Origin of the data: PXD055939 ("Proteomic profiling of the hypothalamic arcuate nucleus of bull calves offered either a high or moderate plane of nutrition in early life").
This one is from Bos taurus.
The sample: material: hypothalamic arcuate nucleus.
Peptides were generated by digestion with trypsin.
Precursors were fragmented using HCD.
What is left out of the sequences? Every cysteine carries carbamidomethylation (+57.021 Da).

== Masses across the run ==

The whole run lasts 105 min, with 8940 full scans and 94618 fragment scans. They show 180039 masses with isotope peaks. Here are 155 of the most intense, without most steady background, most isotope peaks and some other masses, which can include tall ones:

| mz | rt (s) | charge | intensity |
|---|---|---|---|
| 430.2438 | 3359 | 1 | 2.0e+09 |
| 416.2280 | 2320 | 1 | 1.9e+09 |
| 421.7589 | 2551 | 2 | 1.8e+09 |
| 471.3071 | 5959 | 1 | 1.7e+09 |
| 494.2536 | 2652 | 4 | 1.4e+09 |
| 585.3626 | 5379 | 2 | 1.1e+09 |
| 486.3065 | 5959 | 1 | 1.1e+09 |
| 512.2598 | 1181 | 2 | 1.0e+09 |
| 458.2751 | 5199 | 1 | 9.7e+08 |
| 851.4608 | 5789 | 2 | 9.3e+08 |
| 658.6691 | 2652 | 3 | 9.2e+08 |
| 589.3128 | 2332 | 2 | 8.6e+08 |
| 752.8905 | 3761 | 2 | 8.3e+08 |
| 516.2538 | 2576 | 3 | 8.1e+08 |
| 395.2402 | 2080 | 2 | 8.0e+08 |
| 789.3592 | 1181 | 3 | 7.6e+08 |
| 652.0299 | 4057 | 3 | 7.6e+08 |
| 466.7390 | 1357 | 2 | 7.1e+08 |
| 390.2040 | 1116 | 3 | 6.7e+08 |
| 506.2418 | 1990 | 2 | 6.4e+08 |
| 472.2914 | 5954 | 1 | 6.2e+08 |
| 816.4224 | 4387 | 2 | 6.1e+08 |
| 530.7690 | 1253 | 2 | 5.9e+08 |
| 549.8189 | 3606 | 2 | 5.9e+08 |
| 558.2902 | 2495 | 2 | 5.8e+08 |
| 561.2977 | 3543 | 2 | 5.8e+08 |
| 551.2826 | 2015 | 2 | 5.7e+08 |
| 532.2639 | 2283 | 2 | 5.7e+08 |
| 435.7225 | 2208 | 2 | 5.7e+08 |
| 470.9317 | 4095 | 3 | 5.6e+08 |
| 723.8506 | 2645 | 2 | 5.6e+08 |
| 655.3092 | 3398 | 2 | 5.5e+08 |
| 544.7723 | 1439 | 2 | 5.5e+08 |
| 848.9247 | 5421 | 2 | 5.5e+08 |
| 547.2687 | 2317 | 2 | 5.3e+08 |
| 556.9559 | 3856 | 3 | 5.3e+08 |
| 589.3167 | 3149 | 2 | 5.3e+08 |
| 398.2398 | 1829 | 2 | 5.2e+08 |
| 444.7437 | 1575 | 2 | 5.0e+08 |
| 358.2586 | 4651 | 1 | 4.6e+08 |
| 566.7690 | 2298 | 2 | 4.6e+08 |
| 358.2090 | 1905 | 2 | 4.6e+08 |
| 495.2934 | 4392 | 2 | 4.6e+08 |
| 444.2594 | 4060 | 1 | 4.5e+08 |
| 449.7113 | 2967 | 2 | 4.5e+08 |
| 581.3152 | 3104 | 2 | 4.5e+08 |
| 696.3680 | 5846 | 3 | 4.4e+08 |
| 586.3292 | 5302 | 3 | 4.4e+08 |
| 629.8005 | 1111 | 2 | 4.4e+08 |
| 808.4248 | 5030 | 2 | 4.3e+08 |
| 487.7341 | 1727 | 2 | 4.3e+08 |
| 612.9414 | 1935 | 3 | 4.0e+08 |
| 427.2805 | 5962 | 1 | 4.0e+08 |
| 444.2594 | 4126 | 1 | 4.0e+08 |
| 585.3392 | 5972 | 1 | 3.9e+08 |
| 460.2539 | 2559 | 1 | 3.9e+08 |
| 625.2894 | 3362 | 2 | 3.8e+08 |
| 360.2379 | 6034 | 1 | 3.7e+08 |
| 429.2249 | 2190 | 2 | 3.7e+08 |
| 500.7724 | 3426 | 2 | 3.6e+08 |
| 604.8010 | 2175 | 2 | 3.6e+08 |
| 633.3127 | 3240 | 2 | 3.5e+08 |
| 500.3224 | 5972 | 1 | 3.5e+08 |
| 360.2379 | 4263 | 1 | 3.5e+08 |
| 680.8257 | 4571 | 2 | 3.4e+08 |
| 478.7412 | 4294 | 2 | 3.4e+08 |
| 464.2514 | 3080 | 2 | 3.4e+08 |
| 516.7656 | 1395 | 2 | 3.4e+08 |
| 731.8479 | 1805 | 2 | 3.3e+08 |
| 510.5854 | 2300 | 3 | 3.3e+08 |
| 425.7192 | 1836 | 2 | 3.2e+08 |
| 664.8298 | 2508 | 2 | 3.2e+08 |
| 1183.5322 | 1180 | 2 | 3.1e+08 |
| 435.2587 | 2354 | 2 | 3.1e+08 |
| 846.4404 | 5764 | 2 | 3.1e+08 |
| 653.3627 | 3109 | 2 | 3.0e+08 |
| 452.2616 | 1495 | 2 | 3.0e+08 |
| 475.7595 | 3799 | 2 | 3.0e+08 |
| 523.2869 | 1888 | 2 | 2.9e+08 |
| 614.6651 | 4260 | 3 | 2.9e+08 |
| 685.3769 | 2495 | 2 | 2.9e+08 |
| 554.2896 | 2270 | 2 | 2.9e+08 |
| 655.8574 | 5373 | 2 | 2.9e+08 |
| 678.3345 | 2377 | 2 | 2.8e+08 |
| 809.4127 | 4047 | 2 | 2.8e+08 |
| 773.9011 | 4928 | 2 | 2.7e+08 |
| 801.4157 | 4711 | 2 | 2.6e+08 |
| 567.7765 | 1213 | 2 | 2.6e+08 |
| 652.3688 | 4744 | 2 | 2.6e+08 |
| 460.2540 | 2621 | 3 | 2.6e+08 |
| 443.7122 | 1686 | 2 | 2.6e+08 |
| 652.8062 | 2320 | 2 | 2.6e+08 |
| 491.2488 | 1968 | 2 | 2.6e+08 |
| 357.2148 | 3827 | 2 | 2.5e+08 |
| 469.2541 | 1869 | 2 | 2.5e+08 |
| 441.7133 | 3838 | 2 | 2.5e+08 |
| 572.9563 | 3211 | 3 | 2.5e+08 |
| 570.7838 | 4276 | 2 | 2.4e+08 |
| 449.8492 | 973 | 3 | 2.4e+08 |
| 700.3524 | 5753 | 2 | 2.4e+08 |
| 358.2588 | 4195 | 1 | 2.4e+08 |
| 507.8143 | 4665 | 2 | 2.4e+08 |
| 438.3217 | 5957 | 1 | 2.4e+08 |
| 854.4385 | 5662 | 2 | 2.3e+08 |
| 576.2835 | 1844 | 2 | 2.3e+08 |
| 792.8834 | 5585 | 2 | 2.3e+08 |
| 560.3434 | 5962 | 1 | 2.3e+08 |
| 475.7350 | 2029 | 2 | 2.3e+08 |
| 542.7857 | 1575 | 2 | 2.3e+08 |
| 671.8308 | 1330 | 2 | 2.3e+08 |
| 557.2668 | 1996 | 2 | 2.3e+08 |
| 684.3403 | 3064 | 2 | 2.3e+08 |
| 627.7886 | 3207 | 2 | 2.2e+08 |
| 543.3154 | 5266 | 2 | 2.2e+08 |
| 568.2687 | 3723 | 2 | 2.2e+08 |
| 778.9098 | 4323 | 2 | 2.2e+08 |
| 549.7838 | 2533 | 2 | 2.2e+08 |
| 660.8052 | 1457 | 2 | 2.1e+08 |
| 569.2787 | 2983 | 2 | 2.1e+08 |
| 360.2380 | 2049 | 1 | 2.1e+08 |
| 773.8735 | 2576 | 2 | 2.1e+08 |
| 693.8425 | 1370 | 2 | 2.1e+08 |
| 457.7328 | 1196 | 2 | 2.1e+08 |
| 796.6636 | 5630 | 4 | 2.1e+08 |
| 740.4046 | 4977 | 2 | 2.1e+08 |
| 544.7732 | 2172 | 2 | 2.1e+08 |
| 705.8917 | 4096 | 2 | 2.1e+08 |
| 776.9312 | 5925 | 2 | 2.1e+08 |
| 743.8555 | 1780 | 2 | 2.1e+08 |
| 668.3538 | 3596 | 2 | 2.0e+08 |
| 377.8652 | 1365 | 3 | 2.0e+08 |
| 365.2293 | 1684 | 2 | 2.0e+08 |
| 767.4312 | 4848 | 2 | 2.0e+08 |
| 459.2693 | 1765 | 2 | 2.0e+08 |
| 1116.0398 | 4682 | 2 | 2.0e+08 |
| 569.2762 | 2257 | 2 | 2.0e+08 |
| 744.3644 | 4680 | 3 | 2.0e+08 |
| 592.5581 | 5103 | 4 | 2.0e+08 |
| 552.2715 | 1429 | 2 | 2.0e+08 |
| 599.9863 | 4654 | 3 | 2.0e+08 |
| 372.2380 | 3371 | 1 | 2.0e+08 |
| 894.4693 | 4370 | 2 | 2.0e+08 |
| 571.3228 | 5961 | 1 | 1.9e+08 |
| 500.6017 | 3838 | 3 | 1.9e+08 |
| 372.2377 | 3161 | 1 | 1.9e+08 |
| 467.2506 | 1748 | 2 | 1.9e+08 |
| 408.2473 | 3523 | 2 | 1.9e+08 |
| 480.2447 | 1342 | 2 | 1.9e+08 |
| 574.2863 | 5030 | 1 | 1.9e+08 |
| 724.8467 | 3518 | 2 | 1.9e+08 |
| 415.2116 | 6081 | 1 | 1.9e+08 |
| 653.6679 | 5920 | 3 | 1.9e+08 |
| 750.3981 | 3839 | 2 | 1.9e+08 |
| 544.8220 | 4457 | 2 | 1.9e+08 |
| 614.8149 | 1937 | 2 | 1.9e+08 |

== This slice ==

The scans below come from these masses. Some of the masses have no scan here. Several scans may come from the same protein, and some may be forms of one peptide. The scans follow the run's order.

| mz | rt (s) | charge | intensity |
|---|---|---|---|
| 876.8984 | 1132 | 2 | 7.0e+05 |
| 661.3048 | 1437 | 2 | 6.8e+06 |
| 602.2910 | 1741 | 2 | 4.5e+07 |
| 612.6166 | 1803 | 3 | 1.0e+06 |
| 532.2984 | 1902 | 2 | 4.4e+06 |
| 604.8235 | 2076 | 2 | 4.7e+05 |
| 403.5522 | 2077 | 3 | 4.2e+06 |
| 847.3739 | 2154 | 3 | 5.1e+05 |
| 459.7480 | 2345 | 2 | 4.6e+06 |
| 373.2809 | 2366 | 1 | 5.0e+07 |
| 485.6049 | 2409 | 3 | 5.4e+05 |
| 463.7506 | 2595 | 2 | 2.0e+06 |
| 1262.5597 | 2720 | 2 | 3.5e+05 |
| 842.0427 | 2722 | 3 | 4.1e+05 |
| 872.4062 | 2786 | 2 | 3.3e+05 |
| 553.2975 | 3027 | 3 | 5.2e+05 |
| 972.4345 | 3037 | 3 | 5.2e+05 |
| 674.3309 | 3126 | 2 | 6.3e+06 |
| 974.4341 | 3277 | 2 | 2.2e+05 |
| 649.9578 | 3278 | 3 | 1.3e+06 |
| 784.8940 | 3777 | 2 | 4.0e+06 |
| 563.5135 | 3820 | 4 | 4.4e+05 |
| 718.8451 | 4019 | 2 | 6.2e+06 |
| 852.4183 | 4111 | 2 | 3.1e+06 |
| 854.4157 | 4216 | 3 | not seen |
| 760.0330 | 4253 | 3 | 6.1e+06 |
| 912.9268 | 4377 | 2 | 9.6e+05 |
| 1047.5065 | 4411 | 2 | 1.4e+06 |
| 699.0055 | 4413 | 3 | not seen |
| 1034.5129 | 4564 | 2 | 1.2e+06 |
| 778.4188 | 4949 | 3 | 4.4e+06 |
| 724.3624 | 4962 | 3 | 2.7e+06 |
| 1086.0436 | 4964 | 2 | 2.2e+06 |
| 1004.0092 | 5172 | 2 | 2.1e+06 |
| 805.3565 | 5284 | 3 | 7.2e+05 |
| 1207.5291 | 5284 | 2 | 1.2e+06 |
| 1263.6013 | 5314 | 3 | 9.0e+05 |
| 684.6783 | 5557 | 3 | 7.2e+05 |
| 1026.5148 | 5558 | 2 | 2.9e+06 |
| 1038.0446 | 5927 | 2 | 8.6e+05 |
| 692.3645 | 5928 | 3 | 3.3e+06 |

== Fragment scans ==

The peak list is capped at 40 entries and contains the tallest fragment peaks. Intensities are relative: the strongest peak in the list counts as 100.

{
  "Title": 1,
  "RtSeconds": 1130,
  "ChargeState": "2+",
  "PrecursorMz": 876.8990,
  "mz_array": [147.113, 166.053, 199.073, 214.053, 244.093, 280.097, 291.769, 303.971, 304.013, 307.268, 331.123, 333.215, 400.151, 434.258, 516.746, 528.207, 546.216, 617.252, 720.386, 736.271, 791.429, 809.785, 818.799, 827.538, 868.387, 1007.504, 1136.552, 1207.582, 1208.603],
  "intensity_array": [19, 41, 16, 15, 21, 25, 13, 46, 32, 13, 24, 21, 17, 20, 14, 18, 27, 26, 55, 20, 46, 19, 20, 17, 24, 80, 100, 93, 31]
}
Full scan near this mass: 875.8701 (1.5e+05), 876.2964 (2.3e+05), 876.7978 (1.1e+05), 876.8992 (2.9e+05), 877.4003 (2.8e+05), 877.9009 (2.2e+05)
Putative peptide: AGDSSQAEESAGTQTSVK [0.99]
Source protein: Synemin (SYNM, E1BIS6)
Peak identities:
m/z 1136.55: y11
m/z 1207.58: y12
m/z 1007.50: y10
m/z 720.39: y7
m/z 791.43: y8
m/z 546.22: b6
m/z 617.25: b7
m/z 868.39: precursor-NH3^2+
m/z 331.12: b4
m/z 333.22: y3
m/z 244.09: b3
m/z 434.26: y4
m/z 147.11: y1
m/z 528.21: b6-H2O
m/z 400.15: b5-H2O

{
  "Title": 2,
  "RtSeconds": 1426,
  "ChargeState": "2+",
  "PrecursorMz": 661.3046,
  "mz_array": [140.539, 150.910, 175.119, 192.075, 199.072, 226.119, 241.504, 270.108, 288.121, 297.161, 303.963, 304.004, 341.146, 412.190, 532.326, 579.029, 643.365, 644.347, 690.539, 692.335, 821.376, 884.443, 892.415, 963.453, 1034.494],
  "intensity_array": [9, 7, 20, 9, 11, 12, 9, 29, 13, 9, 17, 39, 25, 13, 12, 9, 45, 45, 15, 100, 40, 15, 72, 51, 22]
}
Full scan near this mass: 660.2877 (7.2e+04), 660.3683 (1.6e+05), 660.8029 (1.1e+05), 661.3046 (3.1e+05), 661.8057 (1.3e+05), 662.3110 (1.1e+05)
Putative peptide: ESAAAAEPYQER [0.99]
Source protein: Synemin (SYNM, E1BIS6)
Peak identities:
m/z 692.34: y5
m/z 892.42: y7
m/z 963.45: y8
m/z 821.38: y6
m/z 270.11: b3-H2O
m/z 341.15: b4-H2O
m/z 1034.49: y9
m/z 175.12: y1
m/z 288.12: b3
m/z 199.07: b2-H2O

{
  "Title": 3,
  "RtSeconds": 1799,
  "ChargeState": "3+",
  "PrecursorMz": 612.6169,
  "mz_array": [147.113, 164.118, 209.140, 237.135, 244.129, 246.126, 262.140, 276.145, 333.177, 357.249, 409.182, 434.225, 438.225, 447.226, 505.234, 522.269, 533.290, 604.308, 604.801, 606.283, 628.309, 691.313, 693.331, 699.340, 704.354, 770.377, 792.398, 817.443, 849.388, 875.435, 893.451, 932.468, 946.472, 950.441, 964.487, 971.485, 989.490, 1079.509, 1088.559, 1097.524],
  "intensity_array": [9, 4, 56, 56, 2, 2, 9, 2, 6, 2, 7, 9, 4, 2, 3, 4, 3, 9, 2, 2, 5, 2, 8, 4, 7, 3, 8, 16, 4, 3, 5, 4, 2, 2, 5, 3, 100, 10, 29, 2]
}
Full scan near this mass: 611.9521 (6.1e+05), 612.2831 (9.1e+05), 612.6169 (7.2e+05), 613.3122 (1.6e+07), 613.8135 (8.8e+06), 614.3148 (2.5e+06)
Putative peptide: RAEEAAAASEGTWSNER as its M+1 isotope [0.85]
Source protein: Synemin (SYNM, E1BIS6)
Peak identities:
m/z 628.31: b6
m/z 699.34: b7
m/z 849.39: y7
m/z 770.38: b8
m/z 505.23: y4
m/z 691.31: y5
m/z 606.28: precursor-H2O^3+

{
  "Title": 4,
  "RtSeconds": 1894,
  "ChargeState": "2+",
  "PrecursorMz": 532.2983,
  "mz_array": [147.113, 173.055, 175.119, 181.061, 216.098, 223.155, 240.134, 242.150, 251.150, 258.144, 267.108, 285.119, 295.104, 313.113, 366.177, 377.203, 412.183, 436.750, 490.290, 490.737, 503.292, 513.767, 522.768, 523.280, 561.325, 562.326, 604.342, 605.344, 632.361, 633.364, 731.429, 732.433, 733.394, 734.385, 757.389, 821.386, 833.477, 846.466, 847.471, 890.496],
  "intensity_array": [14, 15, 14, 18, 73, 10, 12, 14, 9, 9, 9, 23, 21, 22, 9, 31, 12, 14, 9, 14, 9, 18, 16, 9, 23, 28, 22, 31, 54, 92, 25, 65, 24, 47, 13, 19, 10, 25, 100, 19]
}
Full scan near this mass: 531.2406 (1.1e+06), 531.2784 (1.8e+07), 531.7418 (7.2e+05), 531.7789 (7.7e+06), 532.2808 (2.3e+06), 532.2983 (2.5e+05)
Putative peptide: HIQLGPAEAK [0.90]
Source protein: Synemin (SYNM, E1BIS6)
Peak identities:
m/z 147.11: y1
m/z 223.16: a2
m/z 258.14: y5^2+
m/z 251.15: b2
Another precursor seems to contribute: GDGTVAAITEK, charge 2, m/z 531.28; its peaks: b2 173.06, y3 377.20, y4 490.29, y5 561.33, y6 632.36, y7 731.43

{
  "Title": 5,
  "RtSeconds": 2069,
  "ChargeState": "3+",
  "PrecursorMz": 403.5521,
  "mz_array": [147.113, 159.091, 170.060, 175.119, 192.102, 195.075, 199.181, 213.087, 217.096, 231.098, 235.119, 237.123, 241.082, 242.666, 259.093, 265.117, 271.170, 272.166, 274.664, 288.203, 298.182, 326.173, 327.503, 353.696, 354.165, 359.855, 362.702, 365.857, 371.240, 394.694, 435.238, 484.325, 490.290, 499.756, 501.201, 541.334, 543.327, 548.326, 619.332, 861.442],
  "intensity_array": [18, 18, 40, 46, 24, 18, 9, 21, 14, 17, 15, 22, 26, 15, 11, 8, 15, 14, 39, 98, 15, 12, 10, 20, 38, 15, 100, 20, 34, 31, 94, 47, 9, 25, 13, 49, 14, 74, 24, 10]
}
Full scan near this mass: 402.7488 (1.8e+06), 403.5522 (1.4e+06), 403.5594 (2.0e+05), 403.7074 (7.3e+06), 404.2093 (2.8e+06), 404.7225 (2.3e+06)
Putative peptide: IPHEFHTSIK [0.90]
Source protein: Synemin (SYNM, E1BIS6)
Peak identities:
m/z 499.76: y8^2+
m/z 365.86: y9^3+
m/z 147.11: y1
m/z 861.44: y7

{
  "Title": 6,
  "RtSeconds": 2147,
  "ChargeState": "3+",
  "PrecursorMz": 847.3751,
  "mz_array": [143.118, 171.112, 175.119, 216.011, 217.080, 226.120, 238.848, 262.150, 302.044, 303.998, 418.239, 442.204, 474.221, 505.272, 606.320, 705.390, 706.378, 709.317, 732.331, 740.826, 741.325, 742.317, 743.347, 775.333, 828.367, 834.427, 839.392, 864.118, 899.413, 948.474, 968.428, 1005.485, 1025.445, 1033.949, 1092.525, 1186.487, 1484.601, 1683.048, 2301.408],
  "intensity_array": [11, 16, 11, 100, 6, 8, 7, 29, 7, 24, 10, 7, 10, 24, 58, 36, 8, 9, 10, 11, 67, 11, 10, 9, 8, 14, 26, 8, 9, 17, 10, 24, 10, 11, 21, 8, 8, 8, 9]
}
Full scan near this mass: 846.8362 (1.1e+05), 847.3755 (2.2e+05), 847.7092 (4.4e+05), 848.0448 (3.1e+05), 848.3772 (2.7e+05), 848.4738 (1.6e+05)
Putative peptide: AVSESPQEASAEDM(ox)SGNEVTSGVSR [0.99]
Source protein: Synemin (SYNM, E1BIS6)
Peak identities:
m/z 606.32: y6
m/z 705.39: y7
m/z 262.15: y2
m/z 1005.49: y10
m/z 505.27: y5
m/z 1092.53: y11
m/z 948.47: y9
m/z 171.11: b2
m/z 834.43: y8
m/z 143.12: a2
m/z 742.32: y14^2+
m/z 1033.95: y20^2+
m/z 175.12: y1
m/z 1025.45: y20-NH3^2+
m/z 474.22: b5
m/z 418.24: y4
m/z 968.43: b10-H2O
m/z 899.41: b9
m/z 828.37: b8
m/z 226.12: internal-PQ
m/z 217.08: internal-SE

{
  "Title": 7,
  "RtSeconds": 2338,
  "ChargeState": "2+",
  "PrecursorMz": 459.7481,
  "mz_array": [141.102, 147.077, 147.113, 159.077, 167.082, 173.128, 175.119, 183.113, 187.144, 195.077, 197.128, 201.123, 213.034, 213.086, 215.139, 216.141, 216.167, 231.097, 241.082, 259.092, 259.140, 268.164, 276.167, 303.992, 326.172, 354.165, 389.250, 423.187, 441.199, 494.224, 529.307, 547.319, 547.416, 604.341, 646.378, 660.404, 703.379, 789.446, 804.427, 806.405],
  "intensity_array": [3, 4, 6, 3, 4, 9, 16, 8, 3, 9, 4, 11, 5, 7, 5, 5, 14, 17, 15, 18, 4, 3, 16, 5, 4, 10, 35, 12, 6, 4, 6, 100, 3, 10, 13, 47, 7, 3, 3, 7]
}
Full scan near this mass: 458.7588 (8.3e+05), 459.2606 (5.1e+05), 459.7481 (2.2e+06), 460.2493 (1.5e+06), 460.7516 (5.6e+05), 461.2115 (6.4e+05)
Putative peptide: EELSALTR [0.99]
Source protein: Synemin (SYNM, E1BIS6)
Peak identities:
m/z 547.32: y5
m/z 660.40: y6
m/z 389.25: y3
m/z 259.09: b2
m/z 231.10: a2
m/z 276.17: y2
m/z 175.12: y1
m/z 241.08: b2-H2O
m/z 201.12: internal-LS
m/z 354.17: b3-H2O
m/z 173.13: internal-LS-CO
m/z 183.11: internal-LS-H2O
m/z 529.31: y5-H2O
m/z 441.20: b4-H2O
m/z 215.14: internal-LT
m/z 259.14: y2-NH3
m/z 197.13: internal-LT-H2O
m/z 159.08: internal-SA
m/z 187.14: internal-LT-CO
m/z 789.45: y7

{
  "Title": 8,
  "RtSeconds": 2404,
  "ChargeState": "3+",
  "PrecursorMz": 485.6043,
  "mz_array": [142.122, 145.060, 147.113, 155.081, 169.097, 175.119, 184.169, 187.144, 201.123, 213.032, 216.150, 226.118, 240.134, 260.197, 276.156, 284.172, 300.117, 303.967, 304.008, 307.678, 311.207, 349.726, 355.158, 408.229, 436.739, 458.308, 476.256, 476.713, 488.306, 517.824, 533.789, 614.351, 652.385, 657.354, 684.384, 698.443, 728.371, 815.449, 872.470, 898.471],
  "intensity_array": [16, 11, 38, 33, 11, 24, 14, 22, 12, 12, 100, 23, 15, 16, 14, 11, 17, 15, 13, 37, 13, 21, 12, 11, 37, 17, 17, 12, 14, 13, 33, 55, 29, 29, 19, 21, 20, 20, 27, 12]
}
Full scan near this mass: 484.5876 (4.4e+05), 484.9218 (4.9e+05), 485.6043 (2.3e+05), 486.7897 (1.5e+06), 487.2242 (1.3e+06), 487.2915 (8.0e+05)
Putative peptide: SGEFHAKPIVIEK [0.99]
Source protein: Synemin (SYNM, E1BIS6)
Peak identities:
m/z 147.11: y1
m/z 533.79: b10^2+
m/z 349.73: y6^2+
m/z 698.44: y6
m/z 684.38: y12^2+
m/z 488.31: y4
m/z 276.16: y2
m/z 517.82: y9^2+
m/z 145.06: b2

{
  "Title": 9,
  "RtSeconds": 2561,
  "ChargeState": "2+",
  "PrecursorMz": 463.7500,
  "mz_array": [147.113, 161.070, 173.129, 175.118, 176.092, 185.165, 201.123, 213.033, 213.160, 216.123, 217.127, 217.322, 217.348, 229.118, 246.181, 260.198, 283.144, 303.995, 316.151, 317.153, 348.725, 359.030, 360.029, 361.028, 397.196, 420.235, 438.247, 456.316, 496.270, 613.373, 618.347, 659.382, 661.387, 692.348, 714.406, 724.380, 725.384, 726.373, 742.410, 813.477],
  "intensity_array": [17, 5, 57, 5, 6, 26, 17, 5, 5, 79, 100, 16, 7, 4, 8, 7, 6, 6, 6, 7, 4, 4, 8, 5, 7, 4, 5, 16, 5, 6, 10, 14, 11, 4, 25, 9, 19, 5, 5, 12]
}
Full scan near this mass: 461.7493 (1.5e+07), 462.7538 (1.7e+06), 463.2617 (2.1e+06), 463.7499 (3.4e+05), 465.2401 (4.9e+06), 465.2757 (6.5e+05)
Putative peptide: no confident match

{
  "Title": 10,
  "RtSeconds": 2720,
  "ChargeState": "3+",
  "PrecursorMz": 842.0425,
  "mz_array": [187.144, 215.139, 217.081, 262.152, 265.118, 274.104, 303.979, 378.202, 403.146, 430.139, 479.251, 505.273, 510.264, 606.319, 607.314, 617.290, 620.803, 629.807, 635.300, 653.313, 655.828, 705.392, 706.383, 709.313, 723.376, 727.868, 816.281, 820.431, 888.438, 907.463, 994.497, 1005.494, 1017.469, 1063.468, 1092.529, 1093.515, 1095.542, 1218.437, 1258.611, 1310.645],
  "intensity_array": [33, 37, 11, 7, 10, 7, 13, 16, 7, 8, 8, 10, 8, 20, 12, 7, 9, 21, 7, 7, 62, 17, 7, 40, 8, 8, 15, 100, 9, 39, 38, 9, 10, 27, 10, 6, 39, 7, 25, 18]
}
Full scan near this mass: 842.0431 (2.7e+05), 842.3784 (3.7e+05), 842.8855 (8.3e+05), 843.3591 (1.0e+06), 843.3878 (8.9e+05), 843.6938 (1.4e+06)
Against scan 6, the neutral mass is about 16.00 Da lighter. Shared peaks include that scan's y2, y5, y6, y7, y10 and y11.
Putative peptide: AVSESPQEASAEDMSGNEVTSGVSR [0.90]
Source protein: Synemin (SYNM, E1BIS6)
Peak identities:
m/z 606.32: y6
m/z 705.39: y7
m/z 505.27: y5
m/z 1092.53: y11
m/z 1005.49: y10
m/z 262.15: y2

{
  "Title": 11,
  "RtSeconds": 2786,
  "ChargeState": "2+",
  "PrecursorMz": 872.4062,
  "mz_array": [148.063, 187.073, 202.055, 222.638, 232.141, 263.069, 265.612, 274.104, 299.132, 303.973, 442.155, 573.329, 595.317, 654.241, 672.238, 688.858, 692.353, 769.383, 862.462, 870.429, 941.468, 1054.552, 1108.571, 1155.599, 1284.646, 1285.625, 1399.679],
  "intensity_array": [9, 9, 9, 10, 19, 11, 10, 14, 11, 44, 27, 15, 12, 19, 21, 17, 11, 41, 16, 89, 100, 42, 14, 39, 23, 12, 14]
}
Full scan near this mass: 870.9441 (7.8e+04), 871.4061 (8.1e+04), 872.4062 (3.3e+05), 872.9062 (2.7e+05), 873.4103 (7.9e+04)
Putative peptide: EGSADETLATSSYTVGR [0.99]
Source protein: Synemin (SYNM, E1BIS6)
Peak identities:
m/z 941.47: y9
m/z 870.43: y8
m/z 1054.55: y10
m/z 769.38: y7
m/z 1155.60: y11
m/z 442.16: b5-H2O
m/z 1284.65: y12
m/z 672.24: b7-H2O
m/z 232.14: y2
m/z 274.10: b3
m/z 1399.68: y13
m/z 595.32: y5
m/z 187.07: b2

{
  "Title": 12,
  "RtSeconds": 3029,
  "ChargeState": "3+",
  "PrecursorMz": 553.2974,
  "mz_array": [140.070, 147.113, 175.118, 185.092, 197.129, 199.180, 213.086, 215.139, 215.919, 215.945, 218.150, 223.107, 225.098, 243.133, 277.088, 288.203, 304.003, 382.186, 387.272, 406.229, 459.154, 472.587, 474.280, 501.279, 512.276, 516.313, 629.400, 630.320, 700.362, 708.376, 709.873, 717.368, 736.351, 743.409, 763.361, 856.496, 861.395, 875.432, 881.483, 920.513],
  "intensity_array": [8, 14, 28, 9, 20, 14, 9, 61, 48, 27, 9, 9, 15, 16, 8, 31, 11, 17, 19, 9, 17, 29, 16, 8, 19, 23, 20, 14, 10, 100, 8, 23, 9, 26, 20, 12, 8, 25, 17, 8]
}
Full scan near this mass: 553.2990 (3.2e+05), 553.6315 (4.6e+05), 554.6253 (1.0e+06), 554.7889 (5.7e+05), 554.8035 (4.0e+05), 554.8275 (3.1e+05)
Putative peptide: EIPIRLEASQDSTAK [0.90]
Source protein: Synemin (SYNM, E1BIS6)
Peak identities:
m/z 708.38: y13^2+
m/z 215.14: a2
m/z 472.59: y13^3+
m/z 243.13: b2
m/z 147.11: y1
m/z 736.35: y7
m/z 406.23: y4
m/z 218.15: y2

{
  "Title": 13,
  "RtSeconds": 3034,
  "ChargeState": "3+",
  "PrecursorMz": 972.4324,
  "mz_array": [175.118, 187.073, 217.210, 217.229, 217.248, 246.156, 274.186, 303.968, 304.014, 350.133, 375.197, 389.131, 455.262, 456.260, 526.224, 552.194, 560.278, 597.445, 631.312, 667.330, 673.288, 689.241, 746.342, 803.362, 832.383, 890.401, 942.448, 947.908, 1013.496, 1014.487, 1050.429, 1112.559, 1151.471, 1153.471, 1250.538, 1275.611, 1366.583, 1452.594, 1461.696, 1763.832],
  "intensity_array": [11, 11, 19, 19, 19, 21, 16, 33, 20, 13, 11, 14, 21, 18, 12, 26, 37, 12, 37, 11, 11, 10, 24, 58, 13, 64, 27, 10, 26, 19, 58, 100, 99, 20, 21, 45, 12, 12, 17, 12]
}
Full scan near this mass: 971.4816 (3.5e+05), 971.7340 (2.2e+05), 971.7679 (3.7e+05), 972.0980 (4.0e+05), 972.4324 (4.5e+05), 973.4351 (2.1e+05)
Putative peptide: GLVEEREEAVYGESDVTCSGDAGQEAR as its M+2 isotope [0.99]
Source protein: Synemin (SYNM, E1BIS6)
Peak identities:
m/z 1112.56: b10
m/z 1151.47: y11
m/z 890.40: y9
m/z 1050.43: y10
m/z 803.36: y8
m/z 1275.61: b11
m/z 560.28: y5
m/z 631.31: y6
m/z 942.45: b8
m/z 1013.50: b9
m/z 746.34: y7
m/z 246.16: y2
m/z 1250.54: y12
m/z 1461.70: b13
m/z 389.13: internal-GESD
m/z 832.38: b15^2+
m/z 350.13: internal-YGE
m/z 1452.59: y14
m/z 375.20: y3
m/z 187.07: internal-GE
m/z 667.33: b6-NH3
m/z 175.12: y1

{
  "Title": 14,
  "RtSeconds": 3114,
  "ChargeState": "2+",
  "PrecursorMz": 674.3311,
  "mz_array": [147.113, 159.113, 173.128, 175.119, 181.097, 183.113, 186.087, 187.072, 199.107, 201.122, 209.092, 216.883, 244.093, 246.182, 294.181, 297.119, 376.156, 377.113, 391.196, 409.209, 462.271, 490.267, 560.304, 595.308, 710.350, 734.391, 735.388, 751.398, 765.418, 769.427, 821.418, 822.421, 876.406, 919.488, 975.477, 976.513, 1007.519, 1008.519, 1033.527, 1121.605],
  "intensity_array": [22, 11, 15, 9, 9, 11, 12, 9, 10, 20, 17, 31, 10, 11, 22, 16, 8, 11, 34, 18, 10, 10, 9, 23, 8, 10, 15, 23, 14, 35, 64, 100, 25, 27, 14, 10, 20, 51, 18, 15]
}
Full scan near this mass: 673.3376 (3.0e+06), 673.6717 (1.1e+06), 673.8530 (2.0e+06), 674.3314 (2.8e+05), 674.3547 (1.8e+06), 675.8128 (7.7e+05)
Putative peptide: EGQGGPAGVSFDVK [0.99]
Source protein: Synemin (SYNM, E1BIS6)
Peak identities:
m/z 391.20: internal-GVSF
m/z 919.49: y9
m/z 751.40: y7
m/z 595.31: y5
m/z 147.11: y1
m/z 1033.53: y11
m/z 297.12: b3-H2O
m/z 246.18: y2
m/z 490.27: y4-H2O
m/z 976.51: y10
m/z 187.07: b2

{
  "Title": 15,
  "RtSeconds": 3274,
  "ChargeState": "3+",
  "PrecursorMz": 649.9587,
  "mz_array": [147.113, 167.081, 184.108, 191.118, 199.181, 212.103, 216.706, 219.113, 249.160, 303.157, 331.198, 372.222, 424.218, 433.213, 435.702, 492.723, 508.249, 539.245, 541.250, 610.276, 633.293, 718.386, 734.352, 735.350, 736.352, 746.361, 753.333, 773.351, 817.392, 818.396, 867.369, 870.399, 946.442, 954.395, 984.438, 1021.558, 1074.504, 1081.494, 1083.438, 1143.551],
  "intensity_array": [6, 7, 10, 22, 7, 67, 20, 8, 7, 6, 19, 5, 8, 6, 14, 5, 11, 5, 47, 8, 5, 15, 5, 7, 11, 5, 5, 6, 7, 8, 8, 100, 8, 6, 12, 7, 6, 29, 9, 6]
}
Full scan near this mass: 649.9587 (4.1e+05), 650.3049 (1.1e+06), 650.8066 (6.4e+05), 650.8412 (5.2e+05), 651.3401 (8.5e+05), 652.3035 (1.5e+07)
Putative peptide: EAHGLPIM(ox)ESNCFDPSK [0.99]
Source protein: NADH dehydrogenase [ubiquinone] 1 beta subcomplex subunit 11, mitochondrial (NDUFB11, Q8HXG5)
Peak identities:
m/z 541.25: b10^2+
m/z 1081.49: b10
m/z 331.20: y3
m/z 718.39: b7
m/z 508.25: b5
m/z 1083.44: y9
m/z 867.37: y7
m/z 147.11: y1
m/z 433.21: b8^2+
m/z 303.16: b6^2+
m/z 954.40: y8
Another precursor seems to contribute: AFPNPYADYNK, charge 2, m/z 650.30; its peaks: b2 219.11, y3 424.22, y4 539.25, y7 870.40, y8 984.44

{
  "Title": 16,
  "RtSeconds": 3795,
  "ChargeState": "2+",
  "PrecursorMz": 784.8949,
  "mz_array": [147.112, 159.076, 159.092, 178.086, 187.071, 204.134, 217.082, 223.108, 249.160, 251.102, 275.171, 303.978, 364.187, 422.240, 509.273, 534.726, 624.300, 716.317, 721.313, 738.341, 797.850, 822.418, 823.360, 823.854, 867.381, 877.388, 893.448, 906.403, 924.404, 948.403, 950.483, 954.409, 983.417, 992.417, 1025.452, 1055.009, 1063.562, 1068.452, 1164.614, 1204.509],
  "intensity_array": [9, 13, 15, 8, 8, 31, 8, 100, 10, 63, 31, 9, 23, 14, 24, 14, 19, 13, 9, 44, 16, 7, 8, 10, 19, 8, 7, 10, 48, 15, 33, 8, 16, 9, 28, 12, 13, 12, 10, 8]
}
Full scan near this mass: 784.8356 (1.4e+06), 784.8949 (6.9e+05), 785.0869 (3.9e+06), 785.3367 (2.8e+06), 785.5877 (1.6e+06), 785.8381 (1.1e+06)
Putative peptide: EAGFTLGASDTTASLK [0.90]
Source protein: Synemin (SYNM, E1BIS6)
Peak identities:
m/z 950.48: y10
m/z 1063.56: y11
m/z 1164.61: y12
m/z 147.11: y1
m/z 893.45: y9
m/z 822.42: y8

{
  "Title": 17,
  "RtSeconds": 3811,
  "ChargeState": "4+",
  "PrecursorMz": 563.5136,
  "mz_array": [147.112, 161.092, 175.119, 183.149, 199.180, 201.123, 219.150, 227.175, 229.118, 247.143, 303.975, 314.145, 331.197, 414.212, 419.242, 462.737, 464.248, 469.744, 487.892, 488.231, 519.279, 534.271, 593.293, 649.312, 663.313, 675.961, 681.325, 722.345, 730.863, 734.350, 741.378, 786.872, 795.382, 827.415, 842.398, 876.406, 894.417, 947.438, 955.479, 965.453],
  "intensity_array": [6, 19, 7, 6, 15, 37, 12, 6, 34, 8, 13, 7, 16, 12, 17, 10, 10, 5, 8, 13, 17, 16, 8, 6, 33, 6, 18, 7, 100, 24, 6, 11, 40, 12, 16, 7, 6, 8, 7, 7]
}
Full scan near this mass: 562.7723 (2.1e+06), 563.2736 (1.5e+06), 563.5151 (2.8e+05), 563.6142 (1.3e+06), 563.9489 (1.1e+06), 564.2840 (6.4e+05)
Putative peptide: YREAHGLPIMESNCFDPSK [0.90]
Source protein: NADH dehydrogenase [ubiquinone] 1 beta subcomplex subunit 11, mitochondrial (NDUFB11, Q8HXG5)
Peak identities:
m/z 519.28: b9^2+
m/z 331.20: y3
m/z 414.21: b7^2+
m/z 827.42: b7
m/z 462.74: b8^2+
m/z 593.29: y5
m/z 147.11: y1

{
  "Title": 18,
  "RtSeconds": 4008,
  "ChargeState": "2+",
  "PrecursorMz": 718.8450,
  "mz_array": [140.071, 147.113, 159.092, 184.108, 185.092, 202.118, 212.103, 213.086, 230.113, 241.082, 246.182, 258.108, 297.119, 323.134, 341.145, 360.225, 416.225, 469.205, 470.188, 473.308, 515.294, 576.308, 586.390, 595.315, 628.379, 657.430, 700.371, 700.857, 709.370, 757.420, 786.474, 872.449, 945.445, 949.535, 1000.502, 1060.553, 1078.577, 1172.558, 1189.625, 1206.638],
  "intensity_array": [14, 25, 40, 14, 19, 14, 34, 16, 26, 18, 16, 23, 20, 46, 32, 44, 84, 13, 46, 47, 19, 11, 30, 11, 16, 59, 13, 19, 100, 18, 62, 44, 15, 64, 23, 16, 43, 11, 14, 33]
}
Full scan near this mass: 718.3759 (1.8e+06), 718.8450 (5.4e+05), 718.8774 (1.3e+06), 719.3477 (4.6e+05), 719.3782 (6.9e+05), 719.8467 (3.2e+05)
Putative peptide: YSWQDEIVPGSR [0.99]
Source protein: Synemin (SYNM, E1BIS6)
Peak identities:
m/z 416.23: y4
m/z 872.45: y8
m/z 159.09: Imm-W
m/z 1000.50: y9
m/z 515.29: y5
m/z 757.42: y7
m/z 628.38: y6
Another precursor seems to contribute: QTQEYEALLNVK, charge 2, m/z 718.38; its peaks: y1 147.11, b2 230.11, y2 246.18, y3 360.23, y4 473.31, y5 586.39, y6 657.43, y7 786.47, y8 949.54, y9 1078.58, y10 1206.64

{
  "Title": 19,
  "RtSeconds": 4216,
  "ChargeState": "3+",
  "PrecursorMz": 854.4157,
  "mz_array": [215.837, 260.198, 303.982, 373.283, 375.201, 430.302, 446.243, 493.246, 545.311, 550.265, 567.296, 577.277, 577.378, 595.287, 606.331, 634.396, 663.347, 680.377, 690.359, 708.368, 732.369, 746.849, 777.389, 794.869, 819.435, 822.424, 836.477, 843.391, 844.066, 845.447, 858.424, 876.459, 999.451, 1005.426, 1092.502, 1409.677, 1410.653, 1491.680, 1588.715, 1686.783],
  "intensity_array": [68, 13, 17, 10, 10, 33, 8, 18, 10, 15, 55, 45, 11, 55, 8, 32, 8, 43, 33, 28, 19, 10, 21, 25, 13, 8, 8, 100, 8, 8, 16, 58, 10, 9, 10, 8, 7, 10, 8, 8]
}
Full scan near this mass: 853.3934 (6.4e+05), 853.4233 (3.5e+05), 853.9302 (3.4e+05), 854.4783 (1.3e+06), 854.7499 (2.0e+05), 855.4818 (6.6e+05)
Putative peptide: HQATEPIVPPPLEFSDSESSTHR [0.90]
Source protein: Synemin (SYNM, E1BIS6)
Peak identities:
m/z 843.39: y15^2+
m/z 876.46: b8
m/z 794.87: y14^2+
m/z 777.39: b7
m/z 1491.68: y13
m/z 1005.43: y9
m/z 822.42: b15^2+
m/z 1588.72: y14

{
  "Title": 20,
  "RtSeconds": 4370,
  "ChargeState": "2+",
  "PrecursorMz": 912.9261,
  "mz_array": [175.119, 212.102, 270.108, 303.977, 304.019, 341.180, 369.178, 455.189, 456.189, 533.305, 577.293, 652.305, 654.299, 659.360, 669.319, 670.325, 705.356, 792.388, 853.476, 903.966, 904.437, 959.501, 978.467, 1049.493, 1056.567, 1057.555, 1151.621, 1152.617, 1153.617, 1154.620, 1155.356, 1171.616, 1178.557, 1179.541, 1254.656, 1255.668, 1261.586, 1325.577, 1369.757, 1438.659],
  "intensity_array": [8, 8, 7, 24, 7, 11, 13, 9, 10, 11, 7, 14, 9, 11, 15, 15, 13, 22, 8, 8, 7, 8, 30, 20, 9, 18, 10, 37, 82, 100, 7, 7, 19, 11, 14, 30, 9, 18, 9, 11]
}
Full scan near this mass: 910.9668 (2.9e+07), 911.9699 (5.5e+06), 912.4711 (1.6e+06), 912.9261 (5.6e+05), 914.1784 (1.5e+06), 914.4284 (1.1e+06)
Putative peptide: EASVLM(ox)EAWSGDGTSIR [0.99]
Source protein: Synemin (SYNM, E1BIS6)
Peak identities:
m/z 978.47: y9
m/z 792.39: y8
m/z 1178.56: y11
m/z 1325.58: y12
m/z 369.18: b4-H2O
m/z 705.36: y7
m/z 1438.66: y13
m/z 533.31: y5
m/z 1261.59: y12-CH4SO
m/z 175.12: y1
m/z 270.11: b3-H2O

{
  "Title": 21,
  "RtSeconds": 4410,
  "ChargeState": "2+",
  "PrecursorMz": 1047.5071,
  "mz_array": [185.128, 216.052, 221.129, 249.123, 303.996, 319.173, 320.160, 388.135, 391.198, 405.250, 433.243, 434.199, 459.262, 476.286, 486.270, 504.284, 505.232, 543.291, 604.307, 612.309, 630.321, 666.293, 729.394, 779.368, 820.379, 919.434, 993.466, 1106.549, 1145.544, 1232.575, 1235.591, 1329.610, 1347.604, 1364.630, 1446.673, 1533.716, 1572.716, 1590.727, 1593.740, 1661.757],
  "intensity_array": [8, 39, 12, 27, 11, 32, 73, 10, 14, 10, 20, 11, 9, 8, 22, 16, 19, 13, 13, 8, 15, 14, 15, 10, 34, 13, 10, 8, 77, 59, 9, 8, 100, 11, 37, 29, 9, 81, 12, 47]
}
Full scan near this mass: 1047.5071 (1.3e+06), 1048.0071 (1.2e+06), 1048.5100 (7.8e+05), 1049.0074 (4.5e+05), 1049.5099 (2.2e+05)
Putative peptide: TFALAGSVDSPEVSEVADSGR [0.99]
Source protein: Synemin (SYNM, E1BIS6)
Peak identities:
m/z 1347.60: y13
m/z 1590.73: y16
m/z 1145.54: y11
m/z 320.16: b3
m/z 1232.58: y12
m/z 1661.76: y17
m/z 1446.67: y14
m/z 820.38: y8
m/z 319.17: y3
m/z 1533.72: y15
m/z 249.12: b2
m/z 486.27: b5-H2O
m/z 433.24: b4
m/z 505.23: y5
m/z 504.28: b5
m/z 729.39: b8-H2O
m/z 630.32: b7-H2O
m/z 604.31: y6
m/z 543.29: b6-H2O
m/z 221.13: a2
m/z 434.20: y4
m/z 405.25: a4
m/z 1572.72: y16-H2O
m/z 476.29: a5
m/z 185.13: internal-AL

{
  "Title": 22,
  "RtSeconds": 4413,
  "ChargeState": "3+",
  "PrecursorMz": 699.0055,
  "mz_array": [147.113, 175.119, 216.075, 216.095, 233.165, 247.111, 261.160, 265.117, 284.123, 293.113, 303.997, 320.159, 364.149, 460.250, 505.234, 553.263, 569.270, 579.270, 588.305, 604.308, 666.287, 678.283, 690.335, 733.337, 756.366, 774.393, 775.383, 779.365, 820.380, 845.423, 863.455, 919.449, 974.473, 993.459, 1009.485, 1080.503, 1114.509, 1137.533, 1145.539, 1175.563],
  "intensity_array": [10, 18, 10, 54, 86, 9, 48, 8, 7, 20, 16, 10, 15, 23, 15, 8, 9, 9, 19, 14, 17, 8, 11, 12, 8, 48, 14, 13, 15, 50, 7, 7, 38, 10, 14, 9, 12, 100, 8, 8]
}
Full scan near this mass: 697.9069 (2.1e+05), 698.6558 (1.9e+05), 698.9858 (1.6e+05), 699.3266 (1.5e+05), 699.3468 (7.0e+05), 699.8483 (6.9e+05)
Putative peptide: TFALAGSVDSPEVSEVADSGR as its M+1 isotope [0.90]
Source protein: Synemin (SYNM, E1BIS6)
Peak identities:
m/z 175.12: y1
m/z 820.38: y8
m/z 505.23: y5
m/z 604.31: y6
m/z 733.34: y7
m/z 320.16: b3
m/z 1145.54: y11
m/z 1175.56: b12
m/z 919.45: y9

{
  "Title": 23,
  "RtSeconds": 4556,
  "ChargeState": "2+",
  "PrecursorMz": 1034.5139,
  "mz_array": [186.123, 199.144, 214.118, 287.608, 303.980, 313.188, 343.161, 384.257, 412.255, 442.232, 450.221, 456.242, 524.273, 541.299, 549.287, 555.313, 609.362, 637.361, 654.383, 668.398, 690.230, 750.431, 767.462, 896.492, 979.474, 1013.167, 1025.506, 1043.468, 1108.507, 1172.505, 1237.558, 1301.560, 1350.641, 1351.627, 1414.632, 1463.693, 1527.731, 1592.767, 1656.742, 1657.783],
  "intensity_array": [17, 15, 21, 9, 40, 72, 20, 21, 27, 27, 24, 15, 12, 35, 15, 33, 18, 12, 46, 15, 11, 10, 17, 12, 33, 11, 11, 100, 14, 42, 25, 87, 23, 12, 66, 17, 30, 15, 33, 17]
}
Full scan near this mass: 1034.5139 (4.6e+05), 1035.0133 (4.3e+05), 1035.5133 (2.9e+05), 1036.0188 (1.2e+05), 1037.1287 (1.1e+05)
Putative peptide: VVNVEIIEEPM(ox)SYVSSEK [0.99]
Source protein: Synemin (SYNM, E1BIS6)
Peak identities:
m/z 1043.47: y9
m/z 1301.56: y11
m/z 313.19: b3
m/z 1414.63: y12
m/z 654.38: b6
m/z 1172.51: y10
m/z 541.30: b5
m/z 1656.74: y14
m/z 979.47: y9-CH4SO
m/z 1527.73: y13
m/z 412.26: b4
m/z 442.23: internal-VNVE
m/z 1237.56: y11-CH4SO
m/z 450.22: y4
m/z 1350.64: y12-CH4SO
m/z 214.12: internal-VN
m/z 384.26: a4
m/z 343.16: internal-NVE
m/z 186.12: internal-VN-CO
m/z 767.46: b7
m/z 199.14: b2
m/z 1592.77: y14-CH4SO
m/z 549.29: y5
m/z 456.24: internal-NVEI
m/z 1108.51: y10-CH4SO
m/z 637.36: b6-NH3
m/z 524.27: b5-NH3
m/z 896.49: b8
m/z 1025.51: precursor-H2O^2+
m/z 750.43: b7-NH3

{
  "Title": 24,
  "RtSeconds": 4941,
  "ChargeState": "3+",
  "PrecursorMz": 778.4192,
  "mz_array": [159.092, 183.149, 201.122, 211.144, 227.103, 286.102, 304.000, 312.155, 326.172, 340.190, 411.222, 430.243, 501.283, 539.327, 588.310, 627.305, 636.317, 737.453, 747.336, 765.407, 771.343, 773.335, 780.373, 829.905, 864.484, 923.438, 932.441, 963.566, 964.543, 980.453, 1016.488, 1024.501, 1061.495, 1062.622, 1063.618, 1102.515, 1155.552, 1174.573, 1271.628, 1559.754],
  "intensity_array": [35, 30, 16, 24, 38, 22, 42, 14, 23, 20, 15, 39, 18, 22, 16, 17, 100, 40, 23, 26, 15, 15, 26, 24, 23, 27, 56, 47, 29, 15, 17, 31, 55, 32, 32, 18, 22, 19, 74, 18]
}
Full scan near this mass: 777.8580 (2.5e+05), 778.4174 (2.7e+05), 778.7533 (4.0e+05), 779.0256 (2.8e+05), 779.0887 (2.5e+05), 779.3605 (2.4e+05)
Putative peptide: VVKPVDVPEVPLEGDTASAPWK [0.90]
Source protein: Synemin (SYNM, E1BIS6)
Peak identities:
m/z 636.32: y12^2+
m/z 1271.63: y12
m/z 932.44: y9
m/z 1061.50: y10
m/z 963.57: b9
m/z 737.45: b7
m/z 430.24: y3
m/z 227.10: internal-PE
m/z 159.09: Imm-W
m/z 1063.62: b10 M+1
m/z 1062.62: b10
m/z 183.15: internal-PL-CO
m/z 211.14: internal-PL
m/z 326.17: internal-VPE
m/z 1174.57: y11
m/z 501.28: y4
m/z 627.31: y12-H2O^2+
m/z 588.31: y5
m/z 411.22: internal-PVDV
m/z 312.16: internal-PVD

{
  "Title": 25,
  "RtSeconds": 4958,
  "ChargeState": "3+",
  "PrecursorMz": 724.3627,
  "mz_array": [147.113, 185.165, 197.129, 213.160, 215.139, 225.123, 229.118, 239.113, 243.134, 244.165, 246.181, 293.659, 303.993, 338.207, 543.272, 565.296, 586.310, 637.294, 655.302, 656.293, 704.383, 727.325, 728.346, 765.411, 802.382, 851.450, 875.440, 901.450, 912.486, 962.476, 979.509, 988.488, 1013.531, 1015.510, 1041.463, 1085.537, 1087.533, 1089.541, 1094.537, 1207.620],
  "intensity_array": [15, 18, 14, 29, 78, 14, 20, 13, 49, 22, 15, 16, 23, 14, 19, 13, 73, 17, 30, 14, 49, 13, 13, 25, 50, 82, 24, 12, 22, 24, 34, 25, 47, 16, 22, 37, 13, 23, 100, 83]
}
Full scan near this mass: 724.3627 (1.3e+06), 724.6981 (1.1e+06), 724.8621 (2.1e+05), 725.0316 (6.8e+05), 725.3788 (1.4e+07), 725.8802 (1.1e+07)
Putative peptide: VLFPAGTEAEAPSVSEPGAWR [0.90]
Source protein: Synemin (SYNM, E1BIS6)
Peak identities:
m/z 586.31: y5
m/z 802.38: y7
m/z 1085.54: y10
m/z 213.16: b2
m/z 988.49: y9
m/z 543.27: y10^2+
m/z 185.17: a2
m/z 1015.51: b10
m/z 293.66: y5^2+
m/z 901.45: y8

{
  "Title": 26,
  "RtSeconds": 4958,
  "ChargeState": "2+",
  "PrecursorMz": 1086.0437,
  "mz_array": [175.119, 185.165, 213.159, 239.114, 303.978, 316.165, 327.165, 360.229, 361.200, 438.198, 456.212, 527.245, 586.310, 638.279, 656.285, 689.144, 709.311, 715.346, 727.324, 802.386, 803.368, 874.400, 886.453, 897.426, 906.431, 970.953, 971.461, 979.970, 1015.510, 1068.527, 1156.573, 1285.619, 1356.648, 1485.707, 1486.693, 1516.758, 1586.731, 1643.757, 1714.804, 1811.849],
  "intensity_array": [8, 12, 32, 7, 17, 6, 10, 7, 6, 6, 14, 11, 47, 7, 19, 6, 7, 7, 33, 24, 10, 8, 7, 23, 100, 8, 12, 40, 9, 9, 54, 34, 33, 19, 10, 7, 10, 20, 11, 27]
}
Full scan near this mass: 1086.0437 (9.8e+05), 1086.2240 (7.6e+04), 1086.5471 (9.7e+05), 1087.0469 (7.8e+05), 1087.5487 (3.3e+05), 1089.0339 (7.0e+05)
Same neutral mass as scan 25, in a different charge state and at about the same time. Shared peaks include that scan's b2, b10, y5 and y7.
Putative peptide: VLFPAGTEAEAPSVSEPGAWR [0.99]
Source protein: Synemin (SYNM, E1BIS6)
Peak identities:
m/z 906.43: y18^2+
m/z 1156.57: y11
m/z 586.31: y5
m/z 979.97: y19^2+
m/z 1285.62: y12
m/z 1356.65: y13
m/z 213.16: b2
m/z 1811.85: y18
m/z 802.39: y7
m/z 897.43: y18-H2O^2+
m/z 1643.76: y16
m/z 1485.71: y14
m/z 185.17: a2
m/z 971.46: y9-NH3
m/z 1714.80: y17
m/z 527.25: internal-PAGTEA
m/z 1586.73: y15
m/z 327.17: internal-PAGT
m/z 1015.51: b10
m/z 1068.53: b11-H2O
m/z 970.95: y19-H2O^2+
m/z 175.12: y1
m/z 715.35: y6
m/z 886.45: b9
m/z 360.23: b3
m/z 361.20: y2
m/z 316.17: internal-FPA

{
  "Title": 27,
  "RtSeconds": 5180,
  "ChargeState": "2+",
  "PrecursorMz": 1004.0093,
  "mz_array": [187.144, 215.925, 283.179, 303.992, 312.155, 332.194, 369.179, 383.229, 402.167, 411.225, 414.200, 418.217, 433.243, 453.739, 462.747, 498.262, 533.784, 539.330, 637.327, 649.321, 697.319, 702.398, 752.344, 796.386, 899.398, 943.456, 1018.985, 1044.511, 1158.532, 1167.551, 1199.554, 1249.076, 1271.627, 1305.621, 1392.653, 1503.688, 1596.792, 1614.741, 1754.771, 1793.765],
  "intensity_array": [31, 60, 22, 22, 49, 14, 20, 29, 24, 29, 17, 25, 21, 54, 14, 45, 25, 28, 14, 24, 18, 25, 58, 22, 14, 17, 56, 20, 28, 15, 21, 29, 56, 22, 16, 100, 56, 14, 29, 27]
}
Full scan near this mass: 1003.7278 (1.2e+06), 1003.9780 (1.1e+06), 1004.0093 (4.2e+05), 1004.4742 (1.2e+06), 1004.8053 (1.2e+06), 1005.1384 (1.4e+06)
Putative peptide: PVDVPEVPLEGDTASAPWK [0.60]
Source protein: Synemin (SYNM, E1BIS6), if the peptide is right
Peak identities:
m/z 1596.79: y15
m/z 1271.63: y12
m/z 312.16: b3
m/z 383.23: a4
m/z 411.23: b4

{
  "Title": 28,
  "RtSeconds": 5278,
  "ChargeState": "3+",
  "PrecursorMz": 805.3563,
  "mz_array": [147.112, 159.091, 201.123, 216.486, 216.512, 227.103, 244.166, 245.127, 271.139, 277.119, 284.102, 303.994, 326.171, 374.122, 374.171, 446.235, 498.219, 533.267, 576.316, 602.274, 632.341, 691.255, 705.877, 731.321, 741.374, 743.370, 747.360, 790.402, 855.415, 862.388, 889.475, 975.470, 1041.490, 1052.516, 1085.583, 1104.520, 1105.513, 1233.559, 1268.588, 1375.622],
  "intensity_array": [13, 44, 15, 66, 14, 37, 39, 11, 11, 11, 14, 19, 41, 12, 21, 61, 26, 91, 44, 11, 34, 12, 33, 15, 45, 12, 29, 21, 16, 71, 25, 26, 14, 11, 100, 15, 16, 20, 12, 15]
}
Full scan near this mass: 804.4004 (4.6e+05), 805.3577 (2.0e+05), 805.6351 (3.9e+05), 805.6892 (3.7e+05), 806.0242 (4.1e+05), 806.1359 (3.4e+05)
Putative peptide: EDEFSTPFEVEEIDDVSPSSR [0.90]
Source protein: Synemin (SYNM, E1BIS6)
Peak identities:
m/z 533.27: y5
m/z 862.39: y8
m/z 446.24: y4
m/z 632.34: y6
m/z 747.36: y7
m/z 975.47: y9
m/z 374.17: internal-PFE
m/z 1233.56: y11
m/z 731.32: internal-PFEVEE
m/z 1104.52: y10
m/z 691.26: b6-H2O
m/z 374.12: b3
m/z 245.13: y2-NH3

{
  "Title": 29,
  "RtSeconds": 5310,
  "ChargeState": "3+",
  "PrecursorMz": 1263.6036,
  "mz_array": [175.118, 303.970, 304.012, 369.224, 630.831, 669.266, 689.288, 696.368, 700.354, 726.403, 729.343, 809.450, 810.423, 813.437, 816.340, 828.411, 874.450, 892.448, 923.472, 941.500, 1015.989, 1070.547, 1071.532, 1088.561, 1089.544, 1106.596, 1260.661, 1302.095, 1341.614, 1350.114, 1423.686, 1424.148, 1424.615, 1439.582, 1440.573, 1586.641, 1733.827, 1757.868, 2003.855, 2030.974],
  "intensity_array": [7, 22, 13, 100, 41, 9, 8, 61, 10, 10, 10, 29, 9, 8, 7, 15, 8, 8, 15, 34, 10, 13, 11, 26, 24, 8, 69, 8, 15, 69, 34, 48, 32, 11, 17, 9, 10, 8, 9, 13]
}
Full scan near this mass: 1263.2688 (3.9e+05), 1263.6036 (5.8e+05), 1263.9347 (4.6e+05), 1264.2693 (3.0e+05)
Putative peptide: QSPVSTEVIFPGPDAACPEAGGTEEPGPAELPTEPPR as its M+2 isotope [0.90]
Source protein: Synemin (SYNM, E1BIS6)
Peak identities:
m/z 369.22: y3
m/z 1350.11: y27^2+
m/z 1260.66: y12
m/z 696.37: y6
m/z 630.83: y12^2+
m/z 941.50: b9
m/z 809.45: y7
m/z 1088.56: b10
m/z 1089.54: y10-NH3
m/z 828.41: b8
m/z 1341.61: y27-NH3^2+
m/z 923.47: b9-H2O
m/z 2030.97: y20
m/z 1070.55: b10-H2O
m/z 1071.53: b10-NH3
m/z 1733.83: y17
m/z 1015.99: y20^2+
m/z 729.34: b7
m/z 1106.60: y10
m/z 175.12: y1

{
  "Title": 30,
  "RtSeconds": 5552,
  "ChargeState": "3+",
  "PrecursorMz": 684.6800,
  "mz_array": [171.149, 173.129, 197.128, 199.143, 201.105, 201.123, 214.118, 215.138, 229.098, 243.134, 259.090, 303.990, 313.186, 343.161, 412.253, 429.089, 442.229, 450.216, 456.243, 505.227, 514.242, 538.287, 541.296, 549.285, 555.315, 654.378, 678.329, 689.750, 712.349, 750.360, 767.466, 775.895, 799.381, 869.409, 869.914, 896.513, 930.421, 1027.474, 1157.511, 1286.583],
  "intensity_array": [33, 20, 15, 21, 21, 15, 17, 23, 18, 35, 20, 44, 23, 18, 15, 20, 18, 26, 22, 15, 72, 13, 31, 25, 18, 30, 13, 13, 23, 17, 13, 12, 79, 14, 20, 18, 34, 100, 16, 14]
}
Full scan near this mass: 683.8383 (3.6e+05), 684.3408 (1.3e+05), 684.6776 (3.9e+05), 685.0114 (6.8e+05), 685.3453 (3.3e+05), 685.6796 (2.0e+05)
Relative to scan 23, the neutral mass is about 16.00 Da lighter. Shared peaks include that scan's b2, b3, b4, b5, b6, b7, y4 and y5. Shifted by that mass: scan 23's y9 to 1027.47.
Putative peptide: VVNVEIIEEPMSYVSSEK [0.99]
Source protein: Synemin (SYNM, E1BIS6)
Peak identities:
m/z 1027.47: y9
m/z 799.38: y7
m/z 514.24: y9^2+
m/z 243.13: internal-EI
m/z 930.42: y8
m/z 171.15: a2
m/z 541.30: b5
m/z 654.38: b6
m/z 450.22: y4
m/z 549.29: y5
m/z 712.35: y6
m/z 313.19: b3
m/z 215.14: internal-EI-CO
m/z 456.24: internal-NVEI
m/z 201.11: internal-PM-CO
m/z 199.14: b2
m/z 259.09: internal-EE
m/z 343.16: internal-NVE
m/z 896.51: b8
m/z 229.10: internal-PM
m/z 442.23: internal-VNVE
m/z 214.12: internal-VN
m/z 412.25: b4
m/z 767.47: b7

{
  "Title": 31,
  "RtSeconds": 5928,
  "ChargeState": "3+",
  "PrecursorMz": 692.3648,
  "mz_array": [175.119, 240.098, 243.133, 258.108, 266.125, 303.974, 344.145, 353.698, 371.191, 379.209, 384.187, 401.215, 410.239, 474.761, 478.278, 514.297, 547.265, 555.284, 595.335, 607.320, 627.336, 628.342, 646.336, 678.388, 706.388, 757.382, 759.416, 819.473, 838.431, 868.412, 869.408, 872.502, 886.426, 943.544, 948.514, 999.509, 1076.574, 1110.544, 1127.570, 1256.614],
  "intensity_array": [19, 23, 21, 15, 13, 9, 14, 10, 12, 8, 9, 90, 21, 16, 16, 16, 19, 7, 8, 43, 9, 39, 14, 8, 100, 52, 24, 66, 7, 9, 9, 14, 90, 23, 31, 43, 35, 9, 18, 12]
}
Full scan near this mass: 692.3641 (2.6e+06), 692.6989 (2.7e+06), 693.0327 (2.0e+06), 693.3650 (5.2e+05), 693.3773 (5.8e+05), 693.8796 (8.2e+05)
Putative peptide: HQLVEVIEQLEENLPER [0.99]
Source protein: Synemin (SYNM, E1BIS6)
Peak identities:
m/z 706.39: b6
m/z 886.43: y7
m/z 401.22: y3
m/z 819.47: b7
m/z 757.38: y6
m/z 607.32: b5
m/z 999.51: y8
m/z 628.34: y5
m/z 1076.57: b9
m/z 948.51: b8
m/z 240.10: internal-EQ-H2O
m/z 410.24: b7^2+
m/z 243.13: internal-IE
m/z 175.12: y1
m/z 1127.57: y9
m/z 514.30: y4
m/z 474.76: b8^2+
m/z 478.28: b4
m/z 258.11: internal-EQ
m/z 266.13: b2
m/z 1256.61: y10
m/z 371.19: internal-IEQ
m/z 353.70: b6^2+
m/z 1110.54: y9-NH3
m/z 384.19: y3-NH3
m/z 869.41: y7-NH3
m/z 868.41: y7-H2O
m/z 595.34: b10^2+
m/z 379.21: b3
m/z 555.28: y9-H2O^2+

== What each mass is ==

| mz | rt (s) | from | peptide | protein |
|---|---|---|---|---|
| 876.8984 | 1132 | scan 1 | AGDSSQAEESAGTQTSVK | SYNM |
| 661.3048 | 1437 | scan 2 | ESAAAAEPYQER | SYNM |
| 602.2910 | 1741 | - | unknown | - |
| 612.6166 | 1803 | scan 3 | RAEEAAAASEGTWSNER as its M+1 isotope | SYNM |
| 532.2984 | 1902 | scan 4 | HIQLGPAEAK | SYNM |
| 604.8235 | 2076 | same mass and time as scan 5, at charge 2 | IPHEFHTSIK | SYNM |
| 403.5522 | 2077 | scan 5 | IPHEFHTSIK | SYNM |
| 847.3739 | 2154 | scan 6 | AVSESPQEASAEDM(ox)SGNEVTSGVSR | SYNM |
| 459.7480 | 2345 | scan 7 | EELSALTR | SYNM |
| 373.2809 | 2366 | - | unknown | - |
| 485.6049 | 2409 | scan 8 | SGEFHAKPIVIEK | SYNM |
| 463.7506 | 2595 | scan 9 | unknown | - |
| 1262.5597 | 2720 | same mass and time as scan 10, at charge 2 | AVSESPQEASAEDMSGNEVTSGVSR | SYNM |
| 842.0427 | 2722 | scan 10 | AVSESPQEASAEDMSGNEVTSGVSR | SYNM |
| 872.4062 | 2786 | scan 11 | EGSADETLATSSYTVGR | SYNM |
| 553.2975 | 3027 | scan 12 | EIPIRLEASQDSTAK | SYNM |
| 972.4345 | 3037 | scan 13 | GLVEEREEAVYGESDVTCSGDAGQEAR as its M+2 isotope | SYNM |
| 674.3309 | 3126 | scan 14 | EGQGGPAGVSFDVK | SYNM |
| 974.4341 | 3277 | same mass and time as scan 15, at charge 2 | EAHGLPIM(ox)ESNCFDPSK | NDUFB11 |
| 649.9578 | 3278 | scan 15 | EAHGLPIM(ox)ESNCFDPSK | NDUFB11 |
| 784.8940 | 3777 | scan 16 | EAGFTLGASDTTASLK | SYNM |
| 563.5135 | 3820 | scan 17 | YREAHGLPIMESNCFDPSK | NDUFB11 |
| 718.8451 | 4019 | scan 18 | YSWQDEIVPGSR | SYNM |
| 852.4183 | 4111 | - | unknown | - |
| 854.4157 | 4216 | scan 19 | HQATEPIVPPPLEFSDSESSTHR | SYNM |
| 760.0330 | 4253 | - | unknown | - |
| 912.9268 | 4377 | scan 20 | EASVLM(ox)EAWSGDGTSIR | SYNM |
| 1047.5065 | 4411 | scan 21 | TFALAGSVDSPEVSEVADSGR | SYNM |
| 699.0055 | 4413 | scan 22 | TFALAGSVDSPEVSEVADSGR as its M+1 isotope | SYNM |
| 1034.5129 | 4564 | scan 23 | VVNVEIIEEPM(ox)SYVSSEK | SYNM |
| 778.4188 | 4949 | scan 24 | VVKPVDVPEVPLEGDTASAPWK | SYNM |
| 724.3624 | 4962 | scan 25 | VLFPAGTEAEAPSVSEPGAWR | SYNM |
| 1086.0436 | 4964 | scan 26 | VLFPAGTEAEAPSVSEPGAWR | SYNM |
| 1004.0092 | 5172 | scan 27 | PVDVPEVPLEGDTASAPWK (uncertain) | SYNM, if the peptide is right |
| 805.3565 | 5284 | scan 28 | EDEFSTPFEVEEIDDVSPSSR | SYNM |
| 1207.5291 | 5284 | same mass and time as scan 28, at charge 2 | EDEFSTPFEVEEIDDVSPSSR | SYNM |
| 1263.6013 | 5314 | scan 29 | QSPVSTEVIFPGPDAACPEAGGTEEPGPAELPTEPPR as its M+2 isotope | SYNM |
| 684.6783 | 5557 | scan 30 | VVNVEIIEEPMSYVSSEK | SYNM |
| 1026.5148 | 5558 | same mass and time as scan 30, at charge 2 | VVNVEIIEEPMSYVSSEK | SYNM |
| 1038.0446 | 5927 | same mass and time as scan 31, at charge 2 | HQLVEVIEQLEENLPER | SYNM |
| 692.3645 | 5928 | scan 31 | HQLVEVIEQLEENLPER | SYNM |

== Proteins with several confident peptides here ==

- Scans 1, 2, 3, 4, 5, 6, 7, 8, 10, 11, 12, 13, 14, 16, 18, 19, 20, 21, 22, 23, 24, 25, 26, 28, 29, 30 and 31: 23 peptides of Synemin (SYNM, E1BIS6). These scans cover residues 530-558, 642-656, 682-697, 810-875, 932-943, 956-977, 982-994, 998-1007, 1015-1031, 1034-1055, 1234-1270, 1300-1317, 1347-1363, 1372-1411, 1424-1448, 1452-1461, 1475-1495 and 1530-1550 of its 1624 residues. Scan 27 may belong here too.
- Scans 15 and 17: 2 peptides of NADH dehydrogenase [ubiquinone] 1 beta subcomplex subunit 11, mitochondrial (NDUFB11, Q8HXG5). These scans cover residues 128-146 of its 154 residues.